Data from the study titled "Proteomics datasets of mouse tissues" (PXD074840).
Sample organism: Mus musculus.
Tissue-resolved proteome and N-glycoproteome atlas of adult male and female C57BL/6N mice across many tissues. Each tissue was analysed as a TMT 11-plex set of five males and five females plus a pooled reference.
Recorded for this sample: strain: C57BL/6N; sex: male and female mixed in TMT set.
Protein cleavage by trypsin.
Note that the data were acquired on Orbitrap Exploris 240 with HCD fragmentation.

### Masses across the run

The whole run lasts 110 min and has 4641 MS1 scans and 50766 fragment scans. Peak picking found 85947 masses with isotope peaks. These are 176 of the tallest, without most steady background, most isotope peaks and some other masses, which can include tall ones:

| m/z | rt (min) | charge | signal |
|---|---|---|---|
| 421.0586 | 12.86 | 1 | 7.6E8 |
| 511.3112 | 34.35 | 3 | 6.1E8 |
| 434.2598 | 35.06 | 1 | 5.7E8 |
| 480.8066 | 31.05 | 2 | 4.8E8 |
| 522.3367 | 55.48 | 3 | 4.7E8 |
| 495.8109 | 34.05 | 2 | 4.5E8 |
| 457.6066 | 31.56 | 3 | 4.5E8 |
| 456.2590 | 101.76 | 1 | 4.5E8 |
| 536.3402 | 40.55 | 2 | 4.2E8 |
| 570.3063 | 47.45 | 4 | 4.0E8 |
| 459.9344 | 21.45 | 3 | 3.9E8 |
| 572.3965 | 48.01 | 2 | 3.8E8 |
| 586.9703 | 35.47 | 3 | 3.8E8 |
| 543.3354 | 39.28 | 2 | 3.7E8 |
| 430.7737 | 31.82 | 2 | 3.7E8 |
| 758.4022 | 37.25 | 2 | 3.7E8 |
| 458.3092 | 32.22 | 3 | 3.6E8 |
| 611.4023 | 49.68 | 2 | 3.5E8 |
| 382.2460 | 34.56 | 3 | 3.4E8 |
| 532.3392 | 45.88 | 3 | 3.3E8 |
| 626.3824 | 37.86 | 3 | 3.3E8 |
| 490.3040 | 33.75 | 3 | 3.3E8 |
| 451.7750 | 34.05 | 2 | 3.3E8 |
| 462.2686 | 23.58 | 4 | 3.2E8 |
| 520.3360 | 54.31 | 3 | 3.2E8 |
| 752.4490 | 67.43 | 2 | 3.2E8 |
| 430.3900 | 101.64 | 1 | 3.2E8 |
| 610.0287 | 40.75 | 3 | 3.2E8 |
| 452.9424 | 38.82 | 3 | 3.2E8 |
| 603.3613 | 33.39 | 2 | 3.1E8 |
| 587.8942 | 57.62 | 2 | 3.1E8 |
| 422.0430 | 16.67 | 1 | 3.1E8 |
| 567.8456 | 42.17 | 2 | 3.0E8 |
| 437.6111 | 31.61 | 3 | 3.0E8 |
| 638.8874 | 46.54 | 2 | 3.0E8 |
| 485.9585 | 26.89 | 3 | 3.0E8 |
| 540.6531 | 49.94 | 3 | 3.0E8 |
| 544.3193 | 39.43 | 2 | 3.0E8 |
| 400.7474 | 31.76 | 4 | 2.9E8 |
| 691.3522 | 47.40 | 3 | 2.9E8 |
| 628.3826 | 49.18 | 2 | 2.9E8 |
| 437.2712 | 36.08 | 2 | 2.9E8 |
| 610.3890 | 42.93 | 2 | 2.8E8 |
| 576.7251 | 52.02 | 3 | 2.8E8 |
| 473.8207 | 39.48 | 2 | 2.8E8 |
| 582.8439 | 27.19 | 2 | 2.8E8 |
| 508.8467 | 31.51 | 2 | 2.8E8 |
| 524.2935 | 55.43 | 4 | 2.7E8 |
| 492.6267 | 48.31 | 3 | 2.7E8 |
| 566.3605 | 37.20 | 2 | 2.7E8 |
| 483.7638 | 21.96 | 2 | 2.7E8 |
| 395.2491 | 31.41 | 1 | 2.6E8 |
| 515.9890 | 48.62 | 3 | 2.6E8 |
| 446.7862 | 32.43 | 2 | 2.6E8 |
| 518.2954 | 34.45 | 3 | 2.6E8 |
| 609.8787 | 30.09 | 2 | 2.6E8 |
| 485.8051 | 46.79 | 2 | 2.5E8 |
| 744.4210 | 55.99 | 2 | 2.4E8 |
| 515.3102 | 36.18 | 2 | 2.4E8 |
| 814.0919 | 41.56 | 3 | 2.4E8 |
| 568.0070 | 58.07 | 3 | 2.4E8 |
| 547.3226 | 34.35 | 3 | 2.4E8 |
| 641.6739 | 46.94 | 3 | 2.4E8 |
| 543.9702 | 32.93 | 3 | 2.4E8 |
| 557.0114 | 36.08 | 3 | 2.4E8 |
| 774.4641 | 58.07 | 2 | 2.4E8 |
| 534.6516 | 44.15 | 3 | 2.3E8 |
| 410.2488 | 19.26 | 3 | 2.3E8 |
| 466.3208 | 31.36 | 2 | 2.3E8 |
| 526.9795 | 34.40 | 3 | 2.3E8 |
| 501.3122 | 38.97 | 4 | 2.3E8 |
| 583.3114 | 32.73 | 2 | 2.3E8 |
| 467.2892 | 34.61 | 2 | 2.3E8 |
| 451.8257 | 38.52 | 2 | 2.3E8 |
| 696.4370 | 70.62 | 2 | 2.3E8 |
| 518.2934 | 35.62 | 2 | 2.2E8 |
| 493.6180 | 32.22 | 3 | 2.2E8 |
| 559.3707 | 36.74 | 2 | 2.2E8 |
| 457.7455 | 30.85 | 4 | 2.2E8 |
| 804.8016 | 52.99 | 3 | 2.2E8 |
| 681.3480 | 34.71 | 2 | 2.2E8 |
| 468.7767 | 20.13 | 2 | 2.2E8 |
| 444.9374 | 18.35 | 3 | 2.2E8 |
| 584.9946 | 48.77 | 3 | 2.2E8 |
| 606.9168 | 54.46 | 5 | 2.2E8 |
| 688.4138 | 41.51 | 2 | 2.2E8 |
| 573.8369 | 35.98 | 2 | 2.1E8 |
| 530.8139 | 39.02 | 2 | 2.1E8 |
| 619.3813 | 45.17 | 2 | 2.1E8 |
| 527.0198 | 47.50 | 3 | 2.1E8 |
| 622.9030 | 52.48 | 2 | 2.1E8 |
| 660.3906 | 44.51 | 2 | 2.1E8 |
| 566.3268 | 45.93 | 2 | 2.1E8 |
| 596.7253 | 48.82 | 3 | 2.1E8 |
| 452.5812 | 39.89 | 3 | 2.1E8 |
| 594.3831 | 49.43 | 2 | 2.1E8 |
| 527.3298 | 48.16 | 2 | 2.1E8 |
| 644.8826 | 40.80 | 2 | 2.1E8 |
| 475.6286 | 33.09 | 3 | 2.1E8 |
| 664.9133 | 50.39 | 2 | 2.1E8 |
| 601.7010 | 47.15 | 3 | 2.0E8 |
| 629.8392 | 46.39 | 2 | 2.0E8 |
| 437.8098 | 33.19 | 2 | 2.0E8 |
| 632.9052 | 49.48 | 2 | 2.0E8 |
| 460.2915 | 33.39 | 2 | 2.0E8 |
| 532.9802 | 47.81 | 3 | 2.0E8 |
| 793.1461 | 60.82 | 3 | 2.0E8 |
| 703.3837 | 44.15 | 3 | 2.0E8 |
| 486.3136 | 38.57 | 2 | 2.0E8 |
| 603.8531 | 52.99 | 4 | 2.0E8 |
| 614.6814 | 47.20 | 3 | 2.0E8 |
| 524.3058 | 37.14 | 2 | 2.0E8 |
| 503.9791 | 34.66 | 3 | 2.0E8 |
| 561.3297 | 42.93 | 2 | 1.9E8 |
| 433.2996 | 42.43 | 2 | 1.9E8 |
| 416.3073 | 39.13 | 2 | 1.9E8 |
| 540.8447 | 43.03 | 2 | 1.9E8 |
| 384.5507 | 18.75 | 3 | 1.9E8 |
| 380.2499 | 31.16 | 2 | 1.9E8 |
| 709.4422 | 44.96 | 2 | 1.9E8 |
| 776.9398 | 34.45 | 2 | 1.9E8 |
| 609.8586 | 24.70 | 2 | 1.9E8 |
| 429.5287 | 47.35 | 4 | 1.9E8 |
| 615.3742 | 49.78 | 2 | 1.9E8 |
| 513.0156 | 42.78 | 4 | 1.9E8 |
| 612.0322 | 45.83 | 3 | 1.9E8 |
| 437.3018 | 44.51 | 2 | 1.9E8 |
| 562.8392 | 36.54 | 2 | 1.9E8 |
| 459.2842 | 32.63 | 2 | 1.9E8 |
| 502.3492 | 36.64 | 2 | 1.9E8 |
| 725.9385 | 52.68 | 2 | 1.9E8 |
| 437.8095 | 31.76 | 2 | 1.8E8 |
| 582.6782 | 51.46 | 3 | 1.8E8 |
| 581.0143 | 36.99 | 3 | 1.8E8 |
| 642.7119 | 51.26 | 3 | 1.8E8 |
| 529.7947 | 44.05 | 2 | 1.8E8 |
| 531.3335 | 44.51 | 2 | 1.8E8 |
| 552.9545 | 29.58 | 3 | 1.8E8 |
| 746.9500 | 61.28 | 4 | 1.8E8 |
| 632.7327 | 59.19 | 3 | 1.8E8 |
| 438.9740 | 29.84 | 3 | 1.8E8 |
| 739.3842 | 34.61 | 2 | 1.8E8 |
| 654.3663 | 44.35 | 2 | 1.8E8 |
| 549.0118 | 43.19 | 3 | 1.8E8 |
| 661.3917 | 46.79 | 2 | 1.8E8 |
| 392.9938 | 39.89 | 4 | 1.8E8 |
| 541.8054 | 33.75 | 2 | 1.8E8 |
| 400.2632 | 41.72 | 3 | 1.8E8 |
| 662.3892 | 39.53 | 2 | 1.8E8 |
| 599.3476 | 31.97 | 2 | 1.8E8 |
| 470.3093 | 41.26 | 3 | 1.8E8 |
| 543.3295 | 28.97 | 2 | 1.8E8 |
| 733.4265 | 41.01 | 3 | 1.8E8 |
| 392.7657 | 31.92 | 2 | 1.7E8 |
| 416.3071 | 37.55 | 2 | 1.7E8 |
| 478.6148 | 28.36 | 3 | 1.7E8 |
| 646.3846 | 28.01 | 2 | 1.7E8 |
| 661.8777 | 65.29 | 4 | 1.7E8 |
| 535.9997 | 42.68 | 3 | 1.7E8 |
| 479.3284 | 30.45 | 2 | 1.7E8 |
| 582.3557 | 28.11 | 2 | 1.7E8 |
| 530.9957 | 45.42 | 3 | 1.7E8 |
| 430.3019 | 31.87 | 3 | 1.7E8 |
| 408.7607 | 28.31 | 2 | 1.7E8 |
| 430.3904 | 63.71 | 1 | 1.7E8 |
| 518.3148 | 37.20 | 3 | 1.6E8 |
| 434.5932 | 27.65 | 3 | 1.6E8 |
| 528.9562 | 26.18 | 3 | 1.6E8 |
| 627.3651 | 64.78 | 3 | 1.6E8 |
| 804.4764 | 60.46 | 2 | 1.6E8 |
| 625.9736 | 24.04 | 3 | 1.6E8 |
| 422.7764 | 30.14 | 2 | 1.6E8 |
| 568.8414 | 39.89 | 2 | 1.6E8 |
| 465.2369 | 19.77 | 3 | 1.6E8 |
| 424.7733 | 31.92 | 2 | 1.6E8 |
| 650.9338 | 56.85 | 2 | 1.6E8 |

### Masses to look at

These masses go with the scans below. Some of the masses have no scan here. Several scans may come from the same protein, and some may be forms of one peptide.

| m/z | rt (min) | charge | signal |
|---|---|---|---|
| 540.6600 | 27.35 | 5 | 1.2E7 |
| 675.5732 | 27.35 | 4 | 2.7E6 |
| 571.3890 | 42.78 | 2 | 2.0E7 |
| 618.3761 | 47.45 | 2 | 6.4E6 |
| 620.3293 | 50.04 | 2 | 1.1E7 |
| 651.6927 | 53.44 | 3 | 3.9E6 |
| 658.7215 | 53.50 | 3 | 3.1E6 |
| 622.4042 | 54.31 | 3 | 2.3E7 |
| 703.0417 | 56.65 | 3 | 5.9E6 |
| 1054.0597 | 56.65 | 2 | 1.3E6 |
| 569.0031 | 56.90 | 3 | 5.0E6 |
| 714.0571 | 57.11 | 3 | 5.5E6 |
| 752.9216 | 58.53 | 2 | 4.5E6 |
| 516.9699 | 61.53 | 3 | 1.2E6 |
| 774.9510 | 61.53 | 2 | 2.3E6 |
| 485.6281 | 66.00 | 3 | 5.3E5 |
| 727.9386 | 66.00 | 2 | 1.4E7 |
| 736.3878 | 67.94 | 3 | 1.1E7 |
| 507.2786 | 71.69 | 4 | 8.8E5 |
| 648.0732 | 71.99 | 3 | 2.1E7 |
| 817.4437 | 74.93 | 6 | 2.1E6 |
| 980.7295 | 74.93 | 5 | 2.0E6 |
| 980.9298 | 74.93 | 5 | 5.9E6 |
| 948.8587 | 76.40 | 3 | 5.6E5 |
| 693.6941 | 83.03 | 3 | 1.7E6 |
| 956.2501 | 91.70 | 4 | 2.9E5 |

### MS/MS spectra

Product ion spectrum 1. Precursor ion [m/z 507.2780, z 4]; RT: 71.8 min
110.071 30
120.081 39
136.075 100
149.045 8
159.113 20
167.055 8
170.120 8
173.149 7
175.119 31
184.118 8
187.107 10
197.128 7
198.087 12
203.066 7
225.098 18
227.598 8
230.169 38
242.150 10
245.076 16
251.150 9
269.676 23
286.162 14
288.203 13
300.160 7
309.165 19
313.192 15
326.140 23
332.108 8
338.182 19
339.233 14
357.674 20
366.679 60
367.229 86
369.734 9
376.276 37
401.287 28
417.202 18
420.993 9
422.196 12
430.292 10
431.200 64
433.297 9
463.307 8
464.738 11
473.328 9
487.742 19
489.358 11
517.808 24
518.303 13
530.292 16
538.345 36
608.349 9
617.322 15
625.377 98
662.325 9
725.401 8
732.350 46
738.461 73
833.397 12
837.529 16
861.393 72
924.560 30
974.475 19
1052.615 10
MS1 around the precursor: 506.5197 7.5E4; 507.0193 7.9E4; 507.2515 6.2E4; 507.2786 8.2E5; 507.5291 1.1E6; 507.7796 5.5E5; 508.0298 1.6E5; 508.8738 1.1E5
Proposed peptide: (+229.16)-HYSDELQSVISHLLR (confident)
Ion assignments:
imm(H): 110.071
imm(Y): 136.075
internal-SV-CO: 159.113
y1: 175.119
b1^2: 184.118
internal-SV: 187.107
internal-SD: 203.066
internal-SH: 225.098
cleaved tag: 230.169
internal-LQ: 242.150
internal-DE: 245.076
internal-HL: 251.150
y4^2: 269.676
y2: 288.203
b3-H2O^2: 300.160
b3^2: 309.165
y5^2: 313.192
internal-SDE: 332.108
internal-ISH: 338.182
a1: 339.233
b4-H2O^2: 357.674
b4^2: 366.679
b1: 367.229
y6^2: 369.734
y3: 401.287
b5-H2O^2: 422.196
b5^2: 431.200
b6^2: 487.742
y9-H2O^2: 517.808
y9-NH3^2: 518.303
b2: 530.292
y4: 538.345
y5-NH3: 608.349
b3: 617.322
y5: 625.377
b4: 732.350
y6: 738.461
a5: 833.397
y7: 837.529
b5: 861.393
y8: 924.560
b6: 974.475
y9: 1052.615

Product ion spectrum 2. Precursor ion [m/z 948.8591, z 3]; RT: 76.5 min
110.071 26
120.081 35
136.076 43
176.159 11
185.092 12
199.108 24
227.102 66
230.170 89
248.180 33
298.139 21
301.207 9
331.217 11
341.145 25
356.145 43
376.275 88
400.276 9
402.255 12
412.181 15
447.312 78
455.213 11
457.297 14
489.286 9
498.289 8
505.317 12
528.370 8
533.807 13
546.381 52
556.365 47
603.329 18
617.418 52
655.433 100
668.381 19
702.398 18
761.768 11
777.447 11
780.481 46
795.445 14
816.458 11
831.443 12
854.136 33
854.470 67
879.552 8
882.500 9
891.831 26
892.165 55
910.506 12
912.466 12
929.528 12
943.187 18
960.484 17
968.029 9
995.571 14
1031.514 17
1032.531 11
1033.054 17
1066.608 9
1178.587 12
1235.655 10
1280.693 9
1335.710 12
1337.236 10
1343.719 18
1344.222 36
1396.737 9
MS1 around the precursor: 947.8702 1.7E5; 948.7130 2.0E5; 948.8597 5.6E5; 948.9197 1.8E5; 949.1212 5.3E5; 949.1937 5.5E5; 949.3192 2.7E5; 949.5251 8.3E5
Proposed peptide: (+229.16)-TASNVEEAFINTAK(+229.16)EIYEK(+229.16) (confident)
Ion assignments:
imm(F): 120.081
imm(Y): 136.076
cleaved tag: 230.170
b1: 331.217
y1: 376.275
b2: 402.255
b3: 489.286
y2: 505.317
b4: 603.329
y3: 668.381
b5: 702.398
y9^2: 777.447
b6: 831.443
y5: 910.506
precursor-NH3^3: 943.187
b7: 960.484
b14^2: 968.029
b8: 1031.514
b9: 1178.587

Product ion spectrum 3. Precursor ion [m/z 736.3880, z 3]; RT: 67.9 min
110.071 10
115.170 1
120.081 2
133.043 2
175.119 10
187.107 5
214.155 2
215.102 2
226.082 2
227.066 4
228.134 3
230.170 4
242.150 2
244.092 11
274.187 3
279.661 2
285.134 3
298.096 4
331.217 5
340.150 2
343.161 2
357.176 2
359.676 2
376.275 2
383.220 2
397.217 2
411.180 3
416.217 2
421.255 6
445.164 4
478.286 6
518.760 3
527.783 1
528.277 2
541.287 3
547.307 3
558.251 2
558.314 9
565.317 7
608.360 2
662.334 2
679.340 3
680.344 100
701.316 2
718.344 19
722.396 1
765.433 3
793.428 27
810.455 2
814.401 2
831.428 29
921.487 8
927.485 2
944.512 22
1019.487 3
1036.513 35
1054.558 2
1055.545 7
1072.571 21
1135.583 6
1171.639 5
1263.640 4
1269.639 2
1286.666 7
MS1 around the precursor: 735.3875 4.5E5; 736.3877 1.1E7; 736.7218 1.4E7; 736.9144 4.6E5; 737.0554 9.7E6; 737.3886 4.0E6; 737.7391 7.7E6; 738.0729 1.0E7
Proposed peptide: (+229.16)-TFSDIQDVQILC(+57.02)HFVR (confident)
Ion assignments:
imm(H): 110.071
imm(F): 120.081
imm(C(cam)): 133.043
y1: 175.119
internal-DV-CO: 187.107
internal-IQ-CO: 214.155
internal-DV: 215.102
internal-VQ: 228.134
cleaved tag: 230.170
internal-IQ: 242.150
internal-QD: 244.092
y2: 274.187
y4^2: 279.661
internal-HF: 285.134
internal-C(+57.02)H: 298.096
b1: 331.217
internal-QDV: 343.161
internal-DIQ: 357.176
y5^2: 359.676
internal-LC(+57.02)H: 411.180
y6^2: 416.217
y3: 421.255
internal-C(+57.02)HF: 445.164
b2: 478.286
y8-NH3^2: 528.277
y4-NH3: 541.287
b3-H2O: 547.307
internal-LC(+57.02)HF: 558.251
y4: 558.314
b3: 565.317
b4-H2O: 662.334
b4: 680.344
y5-NH3: 701.316
y5: 718.344
a5: 765.433
b5: 793.428
y6-NH3: 814.401
y6: 831.428
b6: 921.487
y7-NH3: 927.485
y7: 944.512
b7-NH3: 1019.487
b7: 1036.513
y8-NH3: 1055.545
y8: 1072.571
b8: 1135.583
y9: 1171.639
b9: 1263.640
y10-NH3: 1269.639
y10: 1286.666

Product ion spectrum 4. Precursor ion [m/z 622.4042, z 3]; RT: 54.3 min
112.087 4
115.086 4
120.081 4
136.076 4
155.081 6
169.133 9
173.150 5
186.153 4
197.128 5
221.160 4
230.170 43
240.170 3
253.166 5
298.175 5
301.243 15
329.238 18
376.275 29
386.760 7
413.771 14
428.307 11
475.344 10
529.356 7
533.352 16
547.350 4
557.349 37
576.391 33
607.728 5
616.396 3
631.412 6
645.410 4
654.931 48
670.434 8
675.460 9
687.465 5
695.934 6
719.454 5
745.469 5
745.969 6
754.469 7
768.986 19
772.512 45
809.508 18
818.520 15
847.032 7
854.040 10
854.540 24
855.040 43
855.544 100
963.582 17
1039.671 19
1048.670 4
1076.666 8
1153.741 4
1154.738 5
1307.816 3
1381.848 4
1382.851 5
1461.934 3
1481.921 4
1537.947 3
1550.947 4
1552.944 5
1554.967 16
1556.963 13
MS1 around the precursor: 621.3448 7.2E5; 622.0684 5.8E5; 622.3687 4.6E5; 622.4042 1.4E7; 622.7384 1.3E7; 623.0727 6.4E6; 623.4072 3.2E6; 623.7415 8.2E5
Proposed peptide: (+229.16)-VVEIRPGLPVTVK(+229.16) (confident)
Ion assignments:
imm(R-NH3): 112.087
internal-PG: 155.081
internal-PV-CO: 169.133
internal-PV: 197.128
cleaved tag: 230.170
internal-PVT: 298.175
a1: 301.243
b1: 329.238
y1: 376.275
y5^2: 386.760
b5^2: 413.771
b2: 428.307
y2: 475.344
a3: 529.356
b8^2: 547.350
b3: 557.349
y3: 576.391
precursor-H2O^3: 616.396
b10^2: 645.410
y10^2: 654.931
b4: 670.434
y4: 675.460
b11^2: 695.934
y11^2: 719.454
b12^2: 745.469
b12^2 13C: 745.969
y12^2: 768.986
y5: 772.512
b5-NH3: 809.508
b7-NH3: 963.582
y8: 1039.671
b8-NH3: 1076.666

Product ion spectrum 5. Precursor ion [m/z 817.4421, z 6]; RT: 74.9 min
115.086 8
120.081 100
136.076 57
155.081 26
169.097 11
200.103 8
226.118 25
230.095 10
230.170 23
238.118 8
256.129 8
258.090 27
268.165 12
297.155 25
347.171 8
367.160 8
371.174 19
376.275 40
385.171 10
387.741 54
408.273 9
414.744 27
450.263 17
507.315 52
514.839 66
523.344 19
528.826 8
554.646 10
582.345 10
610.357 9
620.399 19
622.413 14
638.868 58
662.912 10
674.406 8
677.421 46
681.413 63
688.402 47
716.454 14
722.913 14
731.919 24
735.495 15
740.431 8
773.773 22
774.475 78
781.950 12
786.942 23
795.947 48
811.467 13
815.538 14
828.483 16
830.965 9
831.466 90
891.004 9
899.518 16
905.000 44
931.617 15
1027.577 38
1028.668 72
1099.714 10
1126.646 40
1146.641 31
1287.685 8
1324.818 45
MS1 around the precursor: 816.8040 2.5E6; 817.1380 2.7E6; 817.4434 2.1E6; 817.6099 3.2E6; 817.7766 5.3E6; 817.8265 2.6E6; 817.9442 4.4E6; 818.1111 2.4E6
Proposed peptide: (+229.16)-EK(+229.16)VPGSYGVSQAFPC(+57.02)ILGLDLAPHHIYGLPASEYPGLMK(+229.16) (fairly confident)
Ion assignments:
imm(F): 120.081
imm(Y): 136.076
internal-PG: 155.081
internal-AP: 169.097
internal-QA: 200.103
internal-PC(+57.02)-CO: 230.095
cleaved tag: 230.170
internal-PAS-H2O: 238.118
internal-PAS: 256.129
internal-PC(+57.02): 258.090
internal-GLP: 268.165
internal-QAF: 347.171
internal-PC(+57.02)I: 371.174
y1: 376.275
internal-PASE: 385.171
y5^2: 387.741
b3^2: 408.273
y2: 507.315
b6^2: 528.826
b7^2: 610.357
y3: 620.399
b8^2: 638.868
y4: 677.421
b9^2: 688.402
b10-H2O^2: 722.913
b10^2: 731.919
y5: 774.475
b11-H2O^2: 786.942
b11^2: 795.947
b3: 815.538
b12^2: 831.466
b13^2: 905.000
Further peaks fit a co-eluting peptide: (+229.16)-APPSVFAQVPQAPPVLVFK(+229.16), charge 3, m/z 817.49; its peaks: y2 523.344, b4 582.345, y3 622.413, b5 681.413, y4 735.495, b6 828.483, b7 899.518, y6 931.617, b8 1027.577, y7 1028.668, y8 1099.714, b9 1126.646, y10 1324.818

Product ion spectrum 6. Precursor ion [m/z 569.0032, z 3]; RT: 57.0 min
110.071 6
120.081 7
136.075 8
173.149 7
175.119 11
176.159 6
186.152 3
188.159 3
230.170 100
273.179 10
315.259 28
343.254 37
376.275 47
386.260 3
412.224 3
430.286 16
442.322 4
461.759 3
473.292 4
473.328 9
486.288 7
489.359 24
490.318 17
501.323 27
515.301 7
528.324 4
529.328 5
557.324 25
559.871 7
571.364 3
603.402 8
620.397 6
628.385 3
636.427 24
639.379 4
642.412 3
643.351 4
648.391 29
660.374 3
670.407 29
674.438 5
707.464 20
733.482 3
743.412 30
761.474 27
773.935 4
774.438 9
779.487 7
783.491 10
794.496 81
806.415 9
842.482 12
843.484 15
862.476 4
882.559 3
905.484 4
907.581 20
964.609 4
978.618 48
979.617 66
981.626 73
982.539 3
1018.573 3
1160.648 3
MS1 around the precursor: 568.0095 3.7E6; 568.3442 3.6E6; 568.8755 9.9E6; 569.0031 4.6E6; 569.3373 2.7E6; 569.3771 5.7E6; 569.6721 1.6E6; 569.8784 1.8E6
Proposed peptide: (+229.16)-GAAGALLVYDITRR (fairly confident)
Ion assignments:
imm(Y): 136.075
y1: 175.119
cleaved tag: 230.170
y4^2: 273.179
y6^2: 412.224
y7^2: 461.759
b4: 486.288
y4-NH3: 528.324
a5: 529.328
b5: 557.324
a6: 642.412
y5-NH3: 643.351
y5: 660.374
b6: 670.407
b7: 783.491
y6-NH3: 806.415
b8: 882.559
y7-NH3: 905.484
y8-NH3: 1018.573
b10: 1160.648

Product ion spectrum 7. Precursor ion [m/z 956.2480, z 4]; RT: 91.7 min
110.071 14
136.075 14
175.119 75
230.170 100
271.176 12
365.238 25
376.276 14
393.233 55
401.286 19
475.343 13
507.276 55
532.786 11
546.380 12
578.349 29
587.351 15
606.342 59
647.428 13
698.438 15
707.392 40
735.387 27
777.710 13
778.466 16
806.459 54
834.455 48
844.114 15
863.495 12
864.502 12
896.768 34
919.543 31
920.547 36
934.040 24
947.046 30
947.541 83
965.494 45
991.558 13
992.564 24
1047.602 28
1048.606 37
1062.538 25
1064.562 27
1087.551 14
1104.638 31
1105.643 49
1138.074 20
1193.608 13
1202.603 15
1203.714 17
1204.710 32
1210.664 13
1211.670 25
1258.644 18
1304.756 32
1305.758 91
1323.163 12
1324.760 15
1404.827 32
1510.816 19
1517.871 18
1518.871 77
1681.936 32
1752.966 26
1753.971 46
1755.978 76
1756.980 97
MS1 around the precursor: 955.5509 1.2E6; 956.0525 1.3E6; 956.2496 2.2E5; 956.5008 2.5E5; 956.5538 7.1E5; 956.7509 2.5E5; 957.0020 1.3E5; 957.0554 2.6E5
Proposed peptide: (+229.16)-VFDSGVMVIELQTHK(+229.16)EEEMVASALETVSER (fairly confident)
Ion assignments:
imm(H): 110.071
y1: 175.119
cleaved tag: 230.170
b5: 735.387
b6: 834.455
b18^3: 844.114
b7: 965.494
y10: 1062.538
b8: 1064.562
y17^2: 1087.551
y18^2: 1138.074
y20^2: 1258.644
y21^2: 1323.163
Further peaks fit a co-eluting peptide: (+229.16)-YNVTVIQYIGELLR, charge 2, m/z 955.55; its peaks: y3 401.286, b2 507.276, y5 587.351, b3 606.342, b4 707.392, b5 806.459, y7 863.495, b6 919.543, y8 991.558, b7 1047.602, y9 1104.638, y10 1203.714, b8 1210.664, y11 1304.756, y13 1517.871

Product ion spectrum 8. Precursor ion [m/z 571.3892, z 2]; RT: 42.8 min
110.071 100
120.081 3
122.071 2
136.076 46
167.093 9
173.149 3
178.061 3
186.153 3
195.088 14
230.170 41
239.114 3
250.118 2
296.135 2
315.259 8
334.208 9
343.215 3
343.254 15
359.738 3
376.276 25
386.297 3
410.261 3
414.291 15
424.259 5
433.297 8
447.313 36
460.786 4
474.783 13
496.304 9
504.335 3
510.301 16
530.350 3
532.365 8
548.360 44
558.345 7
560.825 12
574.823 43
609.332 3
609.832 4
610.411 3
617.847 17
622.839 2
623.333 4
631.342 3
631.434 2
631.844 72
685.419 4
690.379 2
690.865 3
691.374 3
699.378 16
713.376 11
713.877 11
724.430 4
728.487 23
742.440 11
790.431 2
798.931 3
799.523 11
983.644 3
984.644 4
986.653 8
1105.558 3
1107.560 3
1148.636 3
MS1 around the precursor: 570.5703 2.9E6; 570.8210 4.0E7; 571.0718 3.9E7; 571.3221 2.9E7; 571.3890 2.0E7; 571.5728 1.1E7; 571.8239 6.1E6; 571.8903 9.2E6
Proposed peptide: (+229.16)-LAPVVGK(+229.16) (confident)
Ion assignments:
cleaved tag: 230.170
a1: 315.259
b1: 343.254
y1: 376.276
a2: 386.297
b2: 414.291
y2: 433.297
y3: 532.365
b4: 610.411
y4: 631.434
y5: 728.487
y6: 799.523
Further peaks fit a co-eluting peptide: (+229.16)-MK(+229.16)ETAENYLGHTAK(+229.16), charge 4, m/z 570.82; its peaks: y2 447.313, y3 548.360, y4 685.419, y5 742.440, b6 1148.636

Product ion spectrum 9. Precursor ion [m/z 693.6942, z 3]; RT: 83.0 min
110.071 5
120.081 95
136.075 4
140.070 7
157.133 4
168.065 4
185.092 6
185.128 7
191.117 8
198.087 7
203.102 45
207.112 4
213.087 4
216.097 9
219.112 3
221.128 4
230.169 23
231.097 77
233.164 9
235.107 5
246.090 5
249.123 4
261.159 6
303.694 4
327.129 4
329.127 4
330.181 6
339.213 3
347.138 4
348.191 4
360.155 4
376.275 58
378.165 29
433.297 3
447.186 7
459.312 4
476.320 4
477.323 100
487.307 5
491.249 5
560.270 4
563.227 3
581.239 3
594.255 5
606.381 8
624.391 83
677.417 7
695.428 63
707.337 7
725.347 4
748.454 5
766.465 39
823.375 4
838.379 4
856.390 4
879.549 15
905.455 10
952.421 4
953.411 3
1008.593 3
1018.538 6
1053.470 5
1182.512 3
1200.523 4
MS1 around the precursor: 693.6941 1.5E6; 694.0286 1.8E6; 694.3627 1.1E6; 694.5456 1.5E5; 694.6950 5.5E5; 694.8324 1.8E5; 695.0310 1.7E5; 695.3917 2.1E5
Proposed peptide: unassigned

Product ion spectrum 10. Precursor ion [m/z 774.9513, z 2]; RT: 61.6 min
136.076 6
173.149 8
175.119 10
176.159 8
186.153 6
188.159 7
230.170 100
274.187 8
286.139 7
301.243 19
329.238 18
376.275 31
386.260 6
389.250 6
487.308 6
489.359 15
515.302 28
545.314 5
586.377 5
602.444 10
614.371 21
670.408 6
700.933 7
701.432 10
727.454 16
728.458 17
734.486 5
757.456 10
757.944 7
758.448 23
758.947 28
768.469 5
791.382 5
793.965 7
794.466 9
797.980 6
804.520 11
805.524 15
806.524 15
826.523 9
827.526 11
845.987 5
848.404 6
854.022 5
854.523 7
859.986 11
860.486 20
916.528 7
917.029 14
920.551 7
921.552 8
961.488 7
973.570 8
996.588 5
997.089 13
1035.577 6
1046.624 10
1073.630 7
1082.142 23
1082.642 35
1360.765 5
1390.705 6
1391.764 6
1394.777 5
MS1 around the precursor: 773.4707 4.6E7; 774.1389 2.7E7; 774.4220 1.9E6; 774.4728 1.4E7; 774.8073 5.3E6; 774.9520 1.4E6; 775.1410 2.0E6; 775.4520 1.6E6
Proposed peptide: (+229.16)-GAAGALLVYDITR (fairly confident)
Ion assignments:
imm(Y): 136.076
y1: 175.119
cleaved tag: 230.170
y3: 389.250
b6: 670.408

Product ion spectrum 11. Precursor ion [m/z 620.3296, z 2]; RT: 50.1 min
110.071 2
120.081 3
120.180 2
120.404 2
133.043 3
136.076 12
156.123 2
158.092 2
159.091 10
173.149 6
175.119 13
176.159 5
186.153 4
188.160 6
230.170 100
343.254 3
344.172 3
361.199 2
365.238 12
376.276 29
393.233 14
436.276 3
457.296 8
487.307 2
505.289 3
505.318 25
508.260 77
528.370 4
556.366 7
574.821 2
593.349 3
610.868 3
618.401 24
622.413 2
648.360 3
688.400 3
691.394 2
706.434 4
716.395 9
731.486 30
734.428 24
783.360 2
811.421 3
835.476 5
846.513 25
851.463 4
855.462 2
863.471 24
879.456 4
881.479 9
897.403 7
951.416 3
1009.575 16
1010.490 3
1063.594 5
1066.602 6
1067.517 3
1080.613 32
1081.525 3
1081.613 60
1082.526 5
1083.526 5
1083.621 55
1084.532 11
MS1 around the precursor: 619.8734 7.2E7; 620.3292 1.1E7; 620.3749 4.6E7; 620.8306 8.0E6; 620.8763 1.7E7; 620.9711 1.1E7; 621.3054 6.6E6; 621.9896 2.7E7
Proposed peptide: (+229.16)-INVC(+57.02)YWR (fairly confident)
Ion assignments:
imm(C(cam)): 133.043
imm(Y): 136.076
y1-NH3: 158.092
imm(W): 159.091
y1: 175.119
cleaved tag: 230.170
b1: 343.254
y2-NH3: 344.172
y2: 361.199
b2: 457.296
a3: 528.370
b3: 556.366
a4: 688.400
b4: 716.395
y5: 783.360
a5: 851.463
b5: 879.456
y6: 897.403

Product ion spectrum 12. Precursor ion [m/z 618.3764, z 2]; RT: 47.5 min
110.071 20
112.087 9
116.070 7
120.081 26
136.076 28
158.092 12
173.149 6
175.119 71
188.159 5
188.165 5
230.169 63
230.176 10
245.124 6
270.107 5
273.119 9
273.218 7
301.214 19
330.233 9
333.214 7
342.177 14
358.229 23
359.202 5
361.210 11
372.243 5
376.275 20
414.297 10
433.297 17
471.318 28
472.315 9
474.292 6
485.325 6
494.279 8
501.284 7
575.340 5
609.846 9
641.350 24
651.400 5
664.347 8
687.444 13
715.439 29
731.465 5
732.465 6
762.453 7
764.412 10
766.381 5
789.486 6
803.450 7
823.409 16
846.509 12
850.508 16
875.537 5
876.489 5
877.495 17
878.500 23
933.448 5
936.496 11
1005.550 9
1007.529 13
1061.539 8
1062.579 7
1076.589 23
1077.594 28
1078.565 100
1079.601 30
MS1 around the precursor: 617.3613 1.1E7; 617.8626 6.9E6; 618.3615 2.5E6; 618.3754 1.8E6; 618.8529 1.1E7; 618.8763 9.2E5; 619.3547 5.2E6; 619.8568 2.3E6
Proposed peptide: (+229.16)-MITIDGK(+229.16) (fairly confident)
Ion assignments:
cleaved tag: 230.169
a1: 333.214
b1: 361.210
y1: 376.275
y2: 433.297
b2: 474.292
b3: 575.340
y5: 762.453
b5: 803.450
y6: 875.537
Further peaks fit a co-eluting peptide: (+229.16)-ALGPFYPSR, charge 2, m/z 618.85; its peaks: y1 175.119, y3 359.202, y6 766.381, y7 823.409, b6 878.500, y8 936.496, b8 1062.579

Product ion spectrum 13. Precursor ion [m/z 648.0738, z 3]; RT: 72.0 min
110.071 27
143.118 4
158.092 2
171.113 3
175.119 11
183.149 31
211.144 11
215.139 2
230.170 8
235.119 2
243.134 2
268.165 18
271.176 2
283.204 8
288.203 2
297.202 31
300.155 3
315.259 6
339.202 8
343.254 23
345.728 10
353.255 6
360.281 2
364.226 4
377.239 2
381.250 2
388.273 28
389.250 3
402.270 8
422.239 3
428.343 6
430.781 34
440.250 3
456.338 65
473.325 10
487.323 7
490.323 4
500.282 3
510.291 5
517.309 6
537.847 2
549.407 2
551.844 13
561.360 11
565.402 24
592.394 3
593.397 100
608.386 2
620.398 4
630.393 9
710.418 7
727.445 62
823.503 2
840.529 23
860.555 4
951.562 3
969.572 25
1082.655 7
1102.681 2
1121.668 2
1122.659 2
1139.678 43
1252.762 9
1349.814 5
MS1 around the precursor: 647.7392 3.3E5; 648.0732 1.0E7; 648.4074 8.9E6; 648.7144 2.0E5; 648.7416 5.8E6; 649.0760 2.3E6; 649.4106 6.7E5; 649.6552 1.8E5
Proposed peptide: (+229.16)-LLHPLGIELPLQTLR (confident)
Ion assignments:
imm(H): 110.071
internal-LG-CO: 143.118
y1-NH3: 158.092
internal-LG: 171.113
y1: 175.119
internal-PL-CO: 183.149
internal-PL: 211.144
internal-TL: 215.139
cleaved tag: 230.170
internal-HP: 235.119
internal-IE: 243.134
internal-PLG: 268.165
y2-NH3: 271.176
y2: 288.203
b3^2: 297.202
internal-GIE: 300.155
a1: 315.259
internal-PLQ: 339.202
b1: 343.254
b4^2: 345.728
y6^2: 364.226
internal-PLGI: 381.250
y3: 389.250
b5^2: 402.270
a2: 428.343
b6^2: 430.781
internal-PLQT: 440.250
b2: 456.338
b7^2: 487.323
y4-NH3: 500.282
internal-PLGIE: 510.291
y4: 517.309
b8^2: 551.844
a3: 565.402
b3: 593.397
b9^2: 608.386
y5: 630.393
y6-NH3: 710.418
y6: 727.445
y7-NH3: 823.503
y7: 840.529
b6: 860.555
y8-H2O: 951.562
y8: 969.572
y9: 1082.655
b8: 1102.681
y10-H2O: 1121.668
y10-NH3: 1122.659
y10: 1139.678
y11: 1252.762
y12: 1349.814

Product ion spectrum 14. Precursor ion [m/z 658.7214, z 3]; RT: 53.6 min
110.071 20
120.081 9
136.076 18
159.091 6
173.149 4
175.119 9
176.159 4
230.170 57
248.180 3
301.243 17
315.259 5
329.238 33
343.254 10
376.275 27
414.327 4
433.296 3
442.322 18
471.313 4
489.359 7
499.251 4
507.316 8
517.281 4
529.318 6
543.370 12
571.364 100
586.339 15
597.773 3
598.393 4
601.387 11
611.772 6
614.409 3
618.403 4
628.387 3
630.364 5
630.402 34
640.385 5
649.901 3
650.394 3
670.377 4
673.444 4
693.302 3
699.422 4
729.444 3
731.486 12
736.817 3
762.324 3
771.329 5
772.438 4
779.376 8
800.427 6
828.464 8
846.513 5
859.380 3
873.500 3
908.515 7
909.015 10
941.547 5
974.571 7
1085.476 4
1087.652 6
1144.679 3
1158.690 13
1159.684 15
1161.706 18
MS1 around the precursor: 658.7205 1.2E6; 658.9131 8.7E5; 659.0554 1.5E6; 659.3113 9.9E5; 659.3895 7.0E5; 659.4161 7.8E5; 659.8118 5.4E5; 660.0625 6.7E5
Proposed peptide: (+229.16)-ATDFDVLSYK(+229.16)K(+229.16) (fairly confident)
Ion assignments:
imm(F): 120.081
imm(Y): 136.076
cleaved tag: 230.170
y1: 376.275
b3: 517.281
y6^2: 598.393
y8^2: 729.444
b5: 779.376

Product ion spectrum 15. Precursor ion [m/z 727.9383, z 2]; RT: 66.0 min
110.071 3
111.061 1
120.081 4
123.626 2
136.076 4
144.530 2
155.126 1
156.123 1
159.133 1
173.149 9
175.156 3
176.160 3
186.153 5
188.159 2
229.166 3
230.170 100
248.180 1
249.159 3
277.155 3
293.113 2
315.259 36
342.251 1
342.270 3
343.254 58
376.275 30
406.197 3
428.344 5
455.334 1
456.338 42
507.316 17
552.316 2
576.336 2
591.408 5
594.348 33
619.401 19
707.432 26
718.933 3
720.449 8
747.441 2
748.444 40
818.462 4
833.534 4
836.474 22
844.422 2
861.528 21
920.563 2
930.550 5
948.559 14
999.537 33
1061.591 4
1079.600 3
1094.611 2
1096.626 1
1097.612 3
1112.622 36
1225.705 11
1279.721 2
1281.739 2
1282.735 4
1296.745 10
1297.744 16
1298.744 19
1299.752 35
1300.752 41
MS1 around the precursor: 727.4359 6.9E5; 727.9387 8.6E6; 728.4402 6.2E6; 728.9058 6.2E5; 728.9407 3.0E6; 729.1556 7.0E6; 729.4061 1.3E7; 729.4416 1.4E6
Proposed peptide: (+229.16)-ILYELSMK(+229.16) (confident)
Ion assignments:
imm(Y): 136.076
cleaved tag: 230.170
internal-LY-CO: 249.159
internal-LY: 277.155
internal-YE: 293.113
a1: 315.259
b1: 343.254
y1: 376.275
internal-LYE: 406.197
a2: 428.344
b2: 456.338
y2: 507.316
y3-H2O: 576.336
a3: 591.408
y3: 594.348
b3: 619.401
y4: 707.432
precursor-H2O^2: 718.933
a4: 720.449
b4: 748.444
y5-H2O: 818.462
a5: 833.534
y5: 836.474
b5: 861.528
a6: 920.563
b6-H2O: 930.550
b6: 948.559
y6: 999.537
b7-H2O: 1061.591
b7: 1079.600
y7-H2O: 1094.611
y7: 1112.622

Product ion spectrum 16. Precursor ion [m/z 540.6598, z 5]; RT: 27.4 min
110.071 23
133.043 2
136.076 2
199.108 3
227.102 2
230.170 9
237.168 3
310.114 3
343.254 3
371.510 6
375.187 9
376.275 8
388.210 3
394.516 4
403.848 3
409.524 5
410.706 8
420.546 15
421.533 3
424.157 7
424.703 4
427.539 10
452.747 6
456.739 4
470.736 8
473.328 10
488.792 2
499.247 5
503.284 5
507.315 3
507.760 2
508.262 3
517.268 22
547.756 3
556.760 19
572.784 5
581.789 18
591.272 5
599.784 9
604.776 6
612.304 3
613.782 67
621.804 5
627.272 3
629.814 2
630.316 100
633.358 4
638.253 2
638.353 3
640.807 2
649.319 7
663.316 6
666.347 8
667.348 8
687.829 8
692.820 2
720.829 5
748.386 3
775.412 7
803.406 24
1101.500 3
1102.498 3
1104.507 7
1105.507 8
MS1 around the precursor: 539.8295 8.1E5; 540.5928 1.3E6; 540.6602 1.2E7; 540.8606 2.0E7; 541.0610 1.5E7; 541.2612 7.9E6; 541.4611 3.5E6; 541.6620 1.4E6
Proposed peptide: (+229.16)-IC(+57.02)YHHGDNVDPEERDC(+57.02)PK(+229.16) (confident)
Ion assignments:
imm(H): 110.071
imm(C(cam)): 133.043
imm(Y): 136.076
internal-PE-CO: 199.108
internal-PE: 227.102
cleaved tag: 230.170
y2^2: 237.168
internal-HGD: 310.114
b1: 343.254
b7^3: 371.510
y1: 376.275
b8^3: 409.524
y8^3: 420.546
internal-HGDN: 424.157
y5^2: 452.747
b5^2: 470.736
y2: 473.328
b6^2: 499.247
b2: 503.284
y6-H2O^2: 508.262
y6^2: 517.268
b7-H2O^2: 547.756
b7^2: 556.760
y7-H2O^2: 572.784
y7^2: 581.789
b8-H2O^2: 604.776
b8^2: 613.782
y8-NH3^2: 621.804
internal-PEERD: 627.272
y8^2: 630.316
y3: 633.358
a3: 638.353
b9^2: 663.316
b3: 666.347
y9^2: 687.829
b10^2: 720.829
y4: 748.386
a4: 775.412
b4: 803.406

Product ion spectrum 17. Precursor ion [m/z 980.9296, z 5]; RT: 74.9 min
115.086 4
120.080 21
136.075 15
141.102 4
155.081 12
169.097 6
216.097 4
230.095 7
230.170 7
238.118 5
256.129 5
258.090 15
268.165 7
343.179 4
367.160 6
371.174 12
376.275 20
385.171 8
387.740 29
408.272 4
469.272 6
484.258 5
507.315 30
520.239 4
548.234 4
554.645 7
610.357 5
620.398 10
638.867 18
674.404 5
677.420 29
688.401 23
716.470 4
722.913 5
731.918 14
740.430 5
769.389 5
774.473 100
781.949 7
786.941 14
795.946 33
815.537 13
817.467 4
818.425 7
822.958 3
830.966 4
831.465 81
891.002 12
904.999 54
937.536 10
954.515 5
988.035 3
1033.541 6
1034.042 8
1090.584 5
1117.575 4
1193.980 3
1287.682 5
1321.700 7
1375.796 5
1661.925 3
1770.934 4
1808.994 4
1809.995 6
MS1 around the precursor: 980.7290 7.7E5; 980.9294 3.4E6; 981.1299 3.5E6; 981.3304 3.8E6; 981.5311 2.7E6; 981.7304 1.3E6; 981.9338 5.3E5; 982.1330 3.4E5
Proposed peptide: (+229.16)-EK(+229.16)VPGSYGVSQAFPC(+57.02)ILGLDLAPHHIYGLPASEYPGLMK(+229.16) via the M+1 peak (fairly confident)
Ion assignments:
imm(F): 120.080
imm(Y): 136.075
internal-AP-CO: 141.102
internal-PG: 155.081
internal-AP: 169.097
internal-SQ: 216.097
internal-PC(+57.02)-CO: 230.095
cleaved tag: 230.170
internal-PAS-H2O: 238.118
internal-PAS: 256.129
internal-PC(+57.02): 258.090
internal-GLP: 268.165
internal-PC(+57.02)I: 371.174
y1: 376.275
internal-PASE: 385.171
y5^2: 387.740
b3^2: 408.272
y6^2: 469.272
internal-PC(+57.02)IL: 484.258
y2: 507.315
internal-PASEY: 548.234
b7^2: 610.357
y3: 620.398
b8^2: 638.867
y4: 677.420
b9^2: 688.401
b2: 716.470
b10-H2O^2: 722.913
b10^2: 731.918
y5: 774.473
b11-H2O^2: 786.941
b11^2: 795.946
b3: 815.537
b12-NH3^2: 822.958
b12^2: 831.465
b13^2: 904.999
y6: 937.536
b15^2: 1033.541
b15^2 13C: 1034.042
y10: 1321.700
b9: 1375.796
b12: 1661.925
b13: 1808.994
b13 13C: 1809.995

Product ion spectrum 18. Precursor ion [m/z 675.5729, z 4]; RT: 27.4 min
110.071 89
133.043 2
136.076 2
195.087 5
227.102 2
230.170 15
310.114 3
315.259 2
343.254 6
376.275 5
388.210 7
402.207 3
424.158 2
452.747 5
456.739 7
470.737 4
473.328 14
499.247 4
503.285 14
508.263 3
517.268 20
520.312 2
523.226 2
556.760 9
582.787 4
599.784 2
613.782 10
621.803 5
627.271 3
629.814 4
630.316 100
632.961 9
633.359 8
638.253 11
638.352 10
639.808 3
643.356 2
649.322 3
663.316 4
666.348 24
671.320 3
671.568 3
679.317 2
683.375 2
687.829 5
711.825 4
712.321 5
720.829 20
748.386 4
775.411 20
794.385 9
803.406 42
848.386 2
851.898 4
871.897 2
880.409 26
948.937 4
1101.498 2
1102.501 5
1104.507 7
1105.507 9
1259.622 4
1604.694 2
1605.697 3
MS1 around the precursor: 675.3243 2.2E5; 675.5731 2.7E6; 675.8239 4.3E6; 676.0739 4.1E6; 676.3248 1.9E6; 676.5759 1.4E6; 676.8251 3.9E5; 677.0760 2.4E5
The same neutral mass as scan 16, in a different charge state and at about the same time. The peaks in common include that scan's y1, y2, y3, y4, y5^2, y6^2, y8^2 and y9^2.
Proposed peptide: (+229.16)-IC(+57.02)YHHGDNVDPEERDC(+57.02)PK(+229.16) (confident)
Ion assignments:
imm(H): 110.071
imm(C(cam)): 133.043
imm(Y): 136.076
internal-HG: 195.087
internal-PE: 227.102
cleaved tag: 230.170
internal-HGD: 310.114
a1: 315.259
b1: 343.254
y1: 376.275
b4^2: 402.207
internal-HGDN: 424.158
y5^2: 452.747
b5^2: 470.737
y2: 473.328
b6^2: 499.247
b2: 503.285
y6-H2O^2: 508.263
y6^2: 517.268
b7^2: 556.760
b8^2: 613.782
y8-NH3^2: 621.803
internal-PEERD: 627.271
y8^2: 630.316
y14^3: 632.961
y3: 633.359
a3: 638.352
b9^2: 663.316
b3: 666.348
precursor-NH3^4: 671.320
precursor-NH3^4 13C: 671.568
y9-NH3^2: 679.317
y9^2: 687.829
b10-H2O^2: 711.825
b10-NH3^2: 712.321
b10^2: 720.829
y4: 748.386
a4: 775.411
y11^2: 794.385
b4: 803.406
y12^2: 851.898
y13-NH3^2: 871.897
y13^2: 880.409
y14^2: 948.937
y8: 1259.622

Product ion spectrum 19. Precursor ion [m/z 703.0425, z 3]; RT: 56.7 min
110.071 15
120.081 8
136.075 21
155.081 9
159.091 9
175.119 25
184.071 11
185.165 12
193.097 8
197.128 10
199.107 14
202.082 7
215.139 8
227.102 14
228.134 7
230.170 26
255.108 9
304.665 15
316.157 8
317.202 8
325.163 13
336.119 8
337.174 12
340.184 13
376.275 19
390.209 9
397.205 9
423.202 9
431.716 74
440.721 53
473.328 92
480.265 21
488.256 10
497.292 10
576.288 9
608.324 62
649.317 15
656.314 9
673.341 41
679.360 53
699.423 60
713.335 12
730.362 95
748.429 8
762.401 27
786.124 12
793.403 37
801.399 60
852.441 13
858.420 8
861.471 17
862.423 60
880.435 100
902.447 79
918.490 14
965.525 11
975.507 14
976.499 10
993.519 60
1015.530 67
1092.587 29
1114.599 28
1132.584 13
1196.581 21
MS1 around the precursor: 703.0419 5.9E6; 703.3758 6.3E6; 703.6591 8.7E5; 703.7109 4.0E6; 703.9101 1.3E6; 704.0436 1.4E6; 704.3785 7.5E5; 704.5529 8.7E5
Proposed peptide: (+229.16)-SYQANSLVITAGPWTNR (confident)
Ion assignments:
imm(Y): 136.075
internal-GP: 155.081
imm(W): 159.091
y1: 175.119
internal-NS-H2O: 184.071
internal-IT-H2O: 197.128
internal-NS: 202.082
internal-IT: 215.139
cleaved tag: 230.170
b1: 317.202
y5^2: 337.174
y3: 390.209
b2: 480.265
y4: 576.288
b3: 608.324
y5-NH3: 656.314
y5: 673.341
b4: 679.360
y6-NH3: 713.335
y6: 730.362
b5: 793.403
y7: 801.399
a6: 852.441
b6-H2O: 862.423
b6: 880.435
y8: 902.447
a7: 965.525
b7-H2O: 975.507
b7-NH3: 976.499
b7: 993.519
y9: 1015.530
b8: 1092.587
y10: 1114.599
Further peaks fit a co-eluting peptide: (+229.16)-GM(+15.99)NTLVGYDLVPEPK(+229.16), charge 3, m/z 703.06; its peaks: y1 376.275, y2 473.328, b4 649.317, y4 699.423, b5 762.401, b6 861.471, b7 918.490, b9 1196.581

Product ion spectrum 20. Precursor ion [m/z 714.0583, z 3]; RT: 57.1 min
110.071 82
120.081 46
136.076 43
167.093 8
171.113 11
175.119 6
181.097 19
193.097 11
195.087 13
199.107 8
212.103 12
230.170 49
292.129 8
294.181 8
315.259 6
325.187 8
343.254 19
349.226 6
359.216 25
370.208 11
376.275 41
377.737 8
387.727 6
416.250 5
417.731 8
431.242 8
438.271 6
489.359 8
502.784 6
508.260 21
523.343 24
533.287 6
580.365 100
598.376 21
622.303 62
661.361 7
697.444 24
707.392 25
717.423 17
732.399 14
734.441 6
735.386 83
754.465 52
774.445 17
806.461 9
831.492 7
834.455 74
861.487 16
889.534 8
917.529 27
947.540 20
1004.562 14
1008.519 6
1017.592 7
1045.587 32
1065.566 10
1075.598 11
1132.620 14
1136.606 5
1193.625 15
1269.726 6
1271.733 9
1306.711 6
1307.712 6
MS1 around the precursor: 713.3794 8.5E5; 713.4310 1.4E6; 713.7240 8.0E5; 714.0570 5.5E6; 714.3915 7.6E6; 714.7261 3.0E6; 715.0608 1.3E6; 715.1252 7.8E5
Proposed peptide: (+229.16)-YDNIVIGAGFSGHGFK(+229.16) (confident)
Ion assignments:
imm(H): 110.071
imm(F): 120.081
imm(Y): 136.076
internal-GH-CO: 167.093
internal-IG: 171.113
internal-GH: 195.087
cleaved tag: 230.170
internal-GFS: 292.129
y4^2: 359.216
y1: 376.275
y5^2: 387.727
y6^2: 431.242
b2: 508.260
y2: 523.343
y8^2: 533.287
y3: 580.365
b3: 622.303
a4: 707.392
y4: 717.423
b4: 735.386
y5: 774.445
a5: 806.461
b5: 834.455
b6: 947.540
b7: 1004.562
y8: 1065.566
b8: 1075.598
b9: 1132.620
y9: 1136.606
y10: 1193.625
y11: 1306.711
y11 13C: 1307.712

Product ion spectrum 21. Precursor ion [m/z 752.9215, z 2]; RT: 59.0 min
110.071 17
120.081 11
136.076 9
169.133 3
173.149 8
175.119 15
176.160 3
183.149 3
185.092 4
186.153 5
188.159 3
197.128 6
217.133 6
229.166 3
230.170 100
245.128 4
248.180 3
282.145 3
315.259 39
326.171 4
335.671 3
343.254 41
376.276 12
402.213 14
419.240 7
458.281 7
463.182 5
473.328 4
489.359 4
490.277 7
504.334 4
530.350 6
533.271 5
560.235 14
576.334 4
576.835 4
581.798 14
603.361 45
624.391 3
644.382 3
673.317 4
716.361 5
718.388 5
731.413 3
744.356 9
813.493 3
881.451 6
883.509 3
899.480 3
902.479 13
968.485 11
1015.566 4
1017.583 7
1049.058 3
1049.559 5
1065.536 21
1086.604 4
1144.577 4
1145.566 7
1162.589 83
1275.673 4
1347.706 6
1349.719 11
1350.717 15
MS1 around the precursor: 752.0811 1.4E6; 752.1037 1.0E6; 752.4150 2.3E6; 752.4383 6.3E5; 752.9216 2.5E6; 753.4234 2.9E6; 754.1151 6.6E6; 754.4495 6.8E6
Proposed peptide: (+229.16)-LPPSYDLAPFR (confident)
Ion assignments:
imm(F): 120.081
imm(Y): 136.076
y1: 175.119
internal-PS: 185.092
internal-PF-CO: 217.133
cleaved tag: 230.170
internal-PF: 245.128
internal-PPS: 282.145
a1: 315.259
b1: 343.254
y3-NH3: 402.213
y3: 419.240
internal-PSYD: 463.182
y4: 490.277
y9^2: 533.271
internal-PPSYD: 560.235
y10^2: 581.798
y5: 603.361
b4: 624.391
internal-PPSYDL: 673.317
y6: 718.388
y7: 881.451
b6: 902.479
y8: 968.485
b7: 1015.566
y9: 1065.536
b8: 1086.604
y10-H2O: 1144.577
y10-NH3: 1145.566
y10: 1162.589

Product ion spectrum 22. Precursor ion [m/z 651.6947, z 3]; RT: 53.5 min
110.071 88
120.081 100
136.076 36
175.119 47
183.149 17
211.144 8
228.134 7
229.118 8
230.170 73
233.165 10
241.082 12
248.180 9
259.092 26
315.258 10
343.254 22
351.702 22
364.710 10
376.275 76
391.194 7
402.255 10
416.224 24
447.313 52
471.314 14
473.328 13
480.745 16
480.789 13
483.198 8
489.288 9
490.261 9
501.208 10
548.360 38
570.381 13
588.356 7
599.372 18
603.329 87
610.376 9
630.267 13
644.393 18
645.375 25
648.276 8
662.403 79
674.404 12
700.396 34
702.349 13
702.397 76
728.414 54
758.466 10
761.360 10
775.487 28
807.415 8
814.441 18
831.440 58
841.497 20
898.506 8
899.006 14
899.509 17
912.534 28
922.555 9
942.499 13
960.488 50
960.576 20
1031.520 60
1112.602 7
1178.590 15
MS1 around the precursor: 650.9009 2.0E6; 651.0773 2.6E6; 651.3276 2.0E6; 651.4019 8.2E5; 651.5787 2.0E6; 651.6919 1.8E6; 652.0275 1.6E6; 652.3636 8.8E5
Compared with scan 2, this peptide measures about 891.49 Da lighter. The peaks in common include that scan's b3, b4, b5, b6, b7, b8, b9 and y1.
Proposed peptide: (+229.16)-TASNVEEAFINTAK(+229.16) (confident)
Ion assignments:
imm(F): 120.081
internal-IN: 228.134
internal-VE: 229.118
cleaved tag: 230.170
internal-EE-H2O: 241.082
internal-EE: 259.092
y1: 376.275
b2: 402.255
y2: 447.313
b3: 489.288
y3: 548.360
b4: 603.329
y4-H2O: 644.393
y4-NH3: 645.375
y4: 662.403
a5: 674.404
b5: 702.397
y5-NH3: 758.466
y5: 775.487
b6: 831.440
y6: 922.555
b7: 960.488
b8: 1031.520
b9: 1178.590

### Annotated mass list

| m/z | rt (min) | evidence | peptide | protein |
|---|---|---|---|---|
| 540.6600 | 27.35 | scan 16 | (+229.16)-IC(+57.02)YHHGDNVDPEERDC(+57.02)PK(+229.16) | Pipox |
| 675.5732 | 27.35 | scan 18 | (+229.16)-IC(+57.02)YHHGDNVDPEERDC(+57.02)PK(+229.16) | Pipox |
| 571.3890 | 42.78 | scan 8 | (+229.16)-LAPVVGK(+229.16) | Pipox |
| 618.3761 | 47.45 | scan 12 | (+229.16)-MITIDGK(+229.16) | Rab2a |
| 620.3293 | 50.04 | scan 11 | (+229.16)-INVC(+57.02)YWR | Pipox |
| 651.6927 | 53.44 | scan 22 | (+229.16)-TASNVEEAFINTAK(+229.16) | Rab2a |
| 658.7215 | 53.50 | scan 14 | (+229.16)-ATDFDVLSYK(+229.16)K(+229.16) | Sacm1l |
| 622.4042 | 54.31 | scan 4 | (+229.16)-VVEIRPGLPVTVK(+229.16) | Pipox |
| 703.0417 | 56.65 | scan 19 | (+229.16)-SYQANSLVITAGPWTNR | Pipox |
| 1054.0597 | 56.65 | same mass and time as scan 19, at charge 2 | (+229.16)-SYQANSLVITAGPWTNR | Pipox |
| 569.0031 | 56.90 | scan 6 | (+229.16)-GAAGALLVYDITRR | Rab2a (or a close relative) |
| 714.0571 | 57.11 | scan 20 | (+229.16)-YDNIVIGAGFSGHGFK(+229.16) | Pipox |
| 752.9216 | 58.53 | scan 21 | (+229.16)-LPPSYDLAPFR | Pipox |
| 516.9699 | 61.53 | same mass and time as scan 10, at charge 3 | (+229.16)-GAAGALLVYDITR | Rab2a (or a close relative) |
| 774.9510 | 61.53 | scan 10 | (+229.16)-GAAGALLVYDITR | Rab2a (or a close relative) |
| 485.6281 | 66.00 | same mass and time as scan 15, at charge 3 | (+229.16)-ILYELSMK(+229.16) | Pipox |
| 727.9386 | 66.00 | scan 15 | (+229.16)-ILYELSMK(+229.16) | Pipox |
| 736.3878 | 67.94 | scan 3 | (+229.16)-TFSDIQDVQILC(+57.02)HFVR | Pipox |
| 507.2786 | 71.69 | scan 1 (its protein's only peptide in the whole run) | (+229.16)-HYSDELQSVISHLLR | Snx4 (rests on one peptide) |
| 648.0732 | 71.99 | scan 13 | (+229.16)-LLHPLGIELPLQTLR | Pipox |
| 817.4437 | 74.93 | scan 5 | (+229.16)-EK(+229.16)VPGSYGVSQAFPC(+57.02)ILGLDLAPHHIYGLPASEYPGLMK(+229.16) | Pipox |
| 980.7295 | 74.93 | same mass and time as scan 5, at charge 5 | (+229.16)-EK(+229.16)VPGSYGVSQAFPC(+57.02)ILGLDLAPHHIYGLPASEYPGLMK(+229.16) | Pipox |
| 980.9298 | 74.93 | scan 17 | (+229.16)-EK(+229.16)VPGSYGVSQAFPC(+57.02)ILGLDLAPHHIYGLPASEYPGLMK(+229.16) via the M+1 peak | Pipox |
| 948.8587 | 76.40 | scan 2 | (+229.16)-TASNVEEAFINTAK(+229.16)EIYEK(+229.16) | Rab2a |
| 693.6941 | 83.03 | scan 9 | unassigned | - |
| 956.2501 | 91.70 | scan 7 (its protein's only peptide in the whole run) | (+229.16)-VFDSGVMVIELQTHK(+229.16)EEEMVASALETVSER | Vps36 (rests on one peptide) |

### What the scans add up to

- Scans 2, 6, 10, 12 and 22: 5 peptides of Ras-related protein Rab-2A (Rab2a, P53994). These scans cover residues 47-53, 78-91 and 152-170 of its 212 residues. 2 of the peptides could also come from a close relative.
- Scans 3, 4, 5, 8, 11, 13, 15, 16, 17, 18, 19, 20 and 21: 11 peptides of Peroxisomal sarcosine oxidase (Pipox, Q9D826). These scans cover residues 175-187, 192-303 and 337-378 of its 390 residues.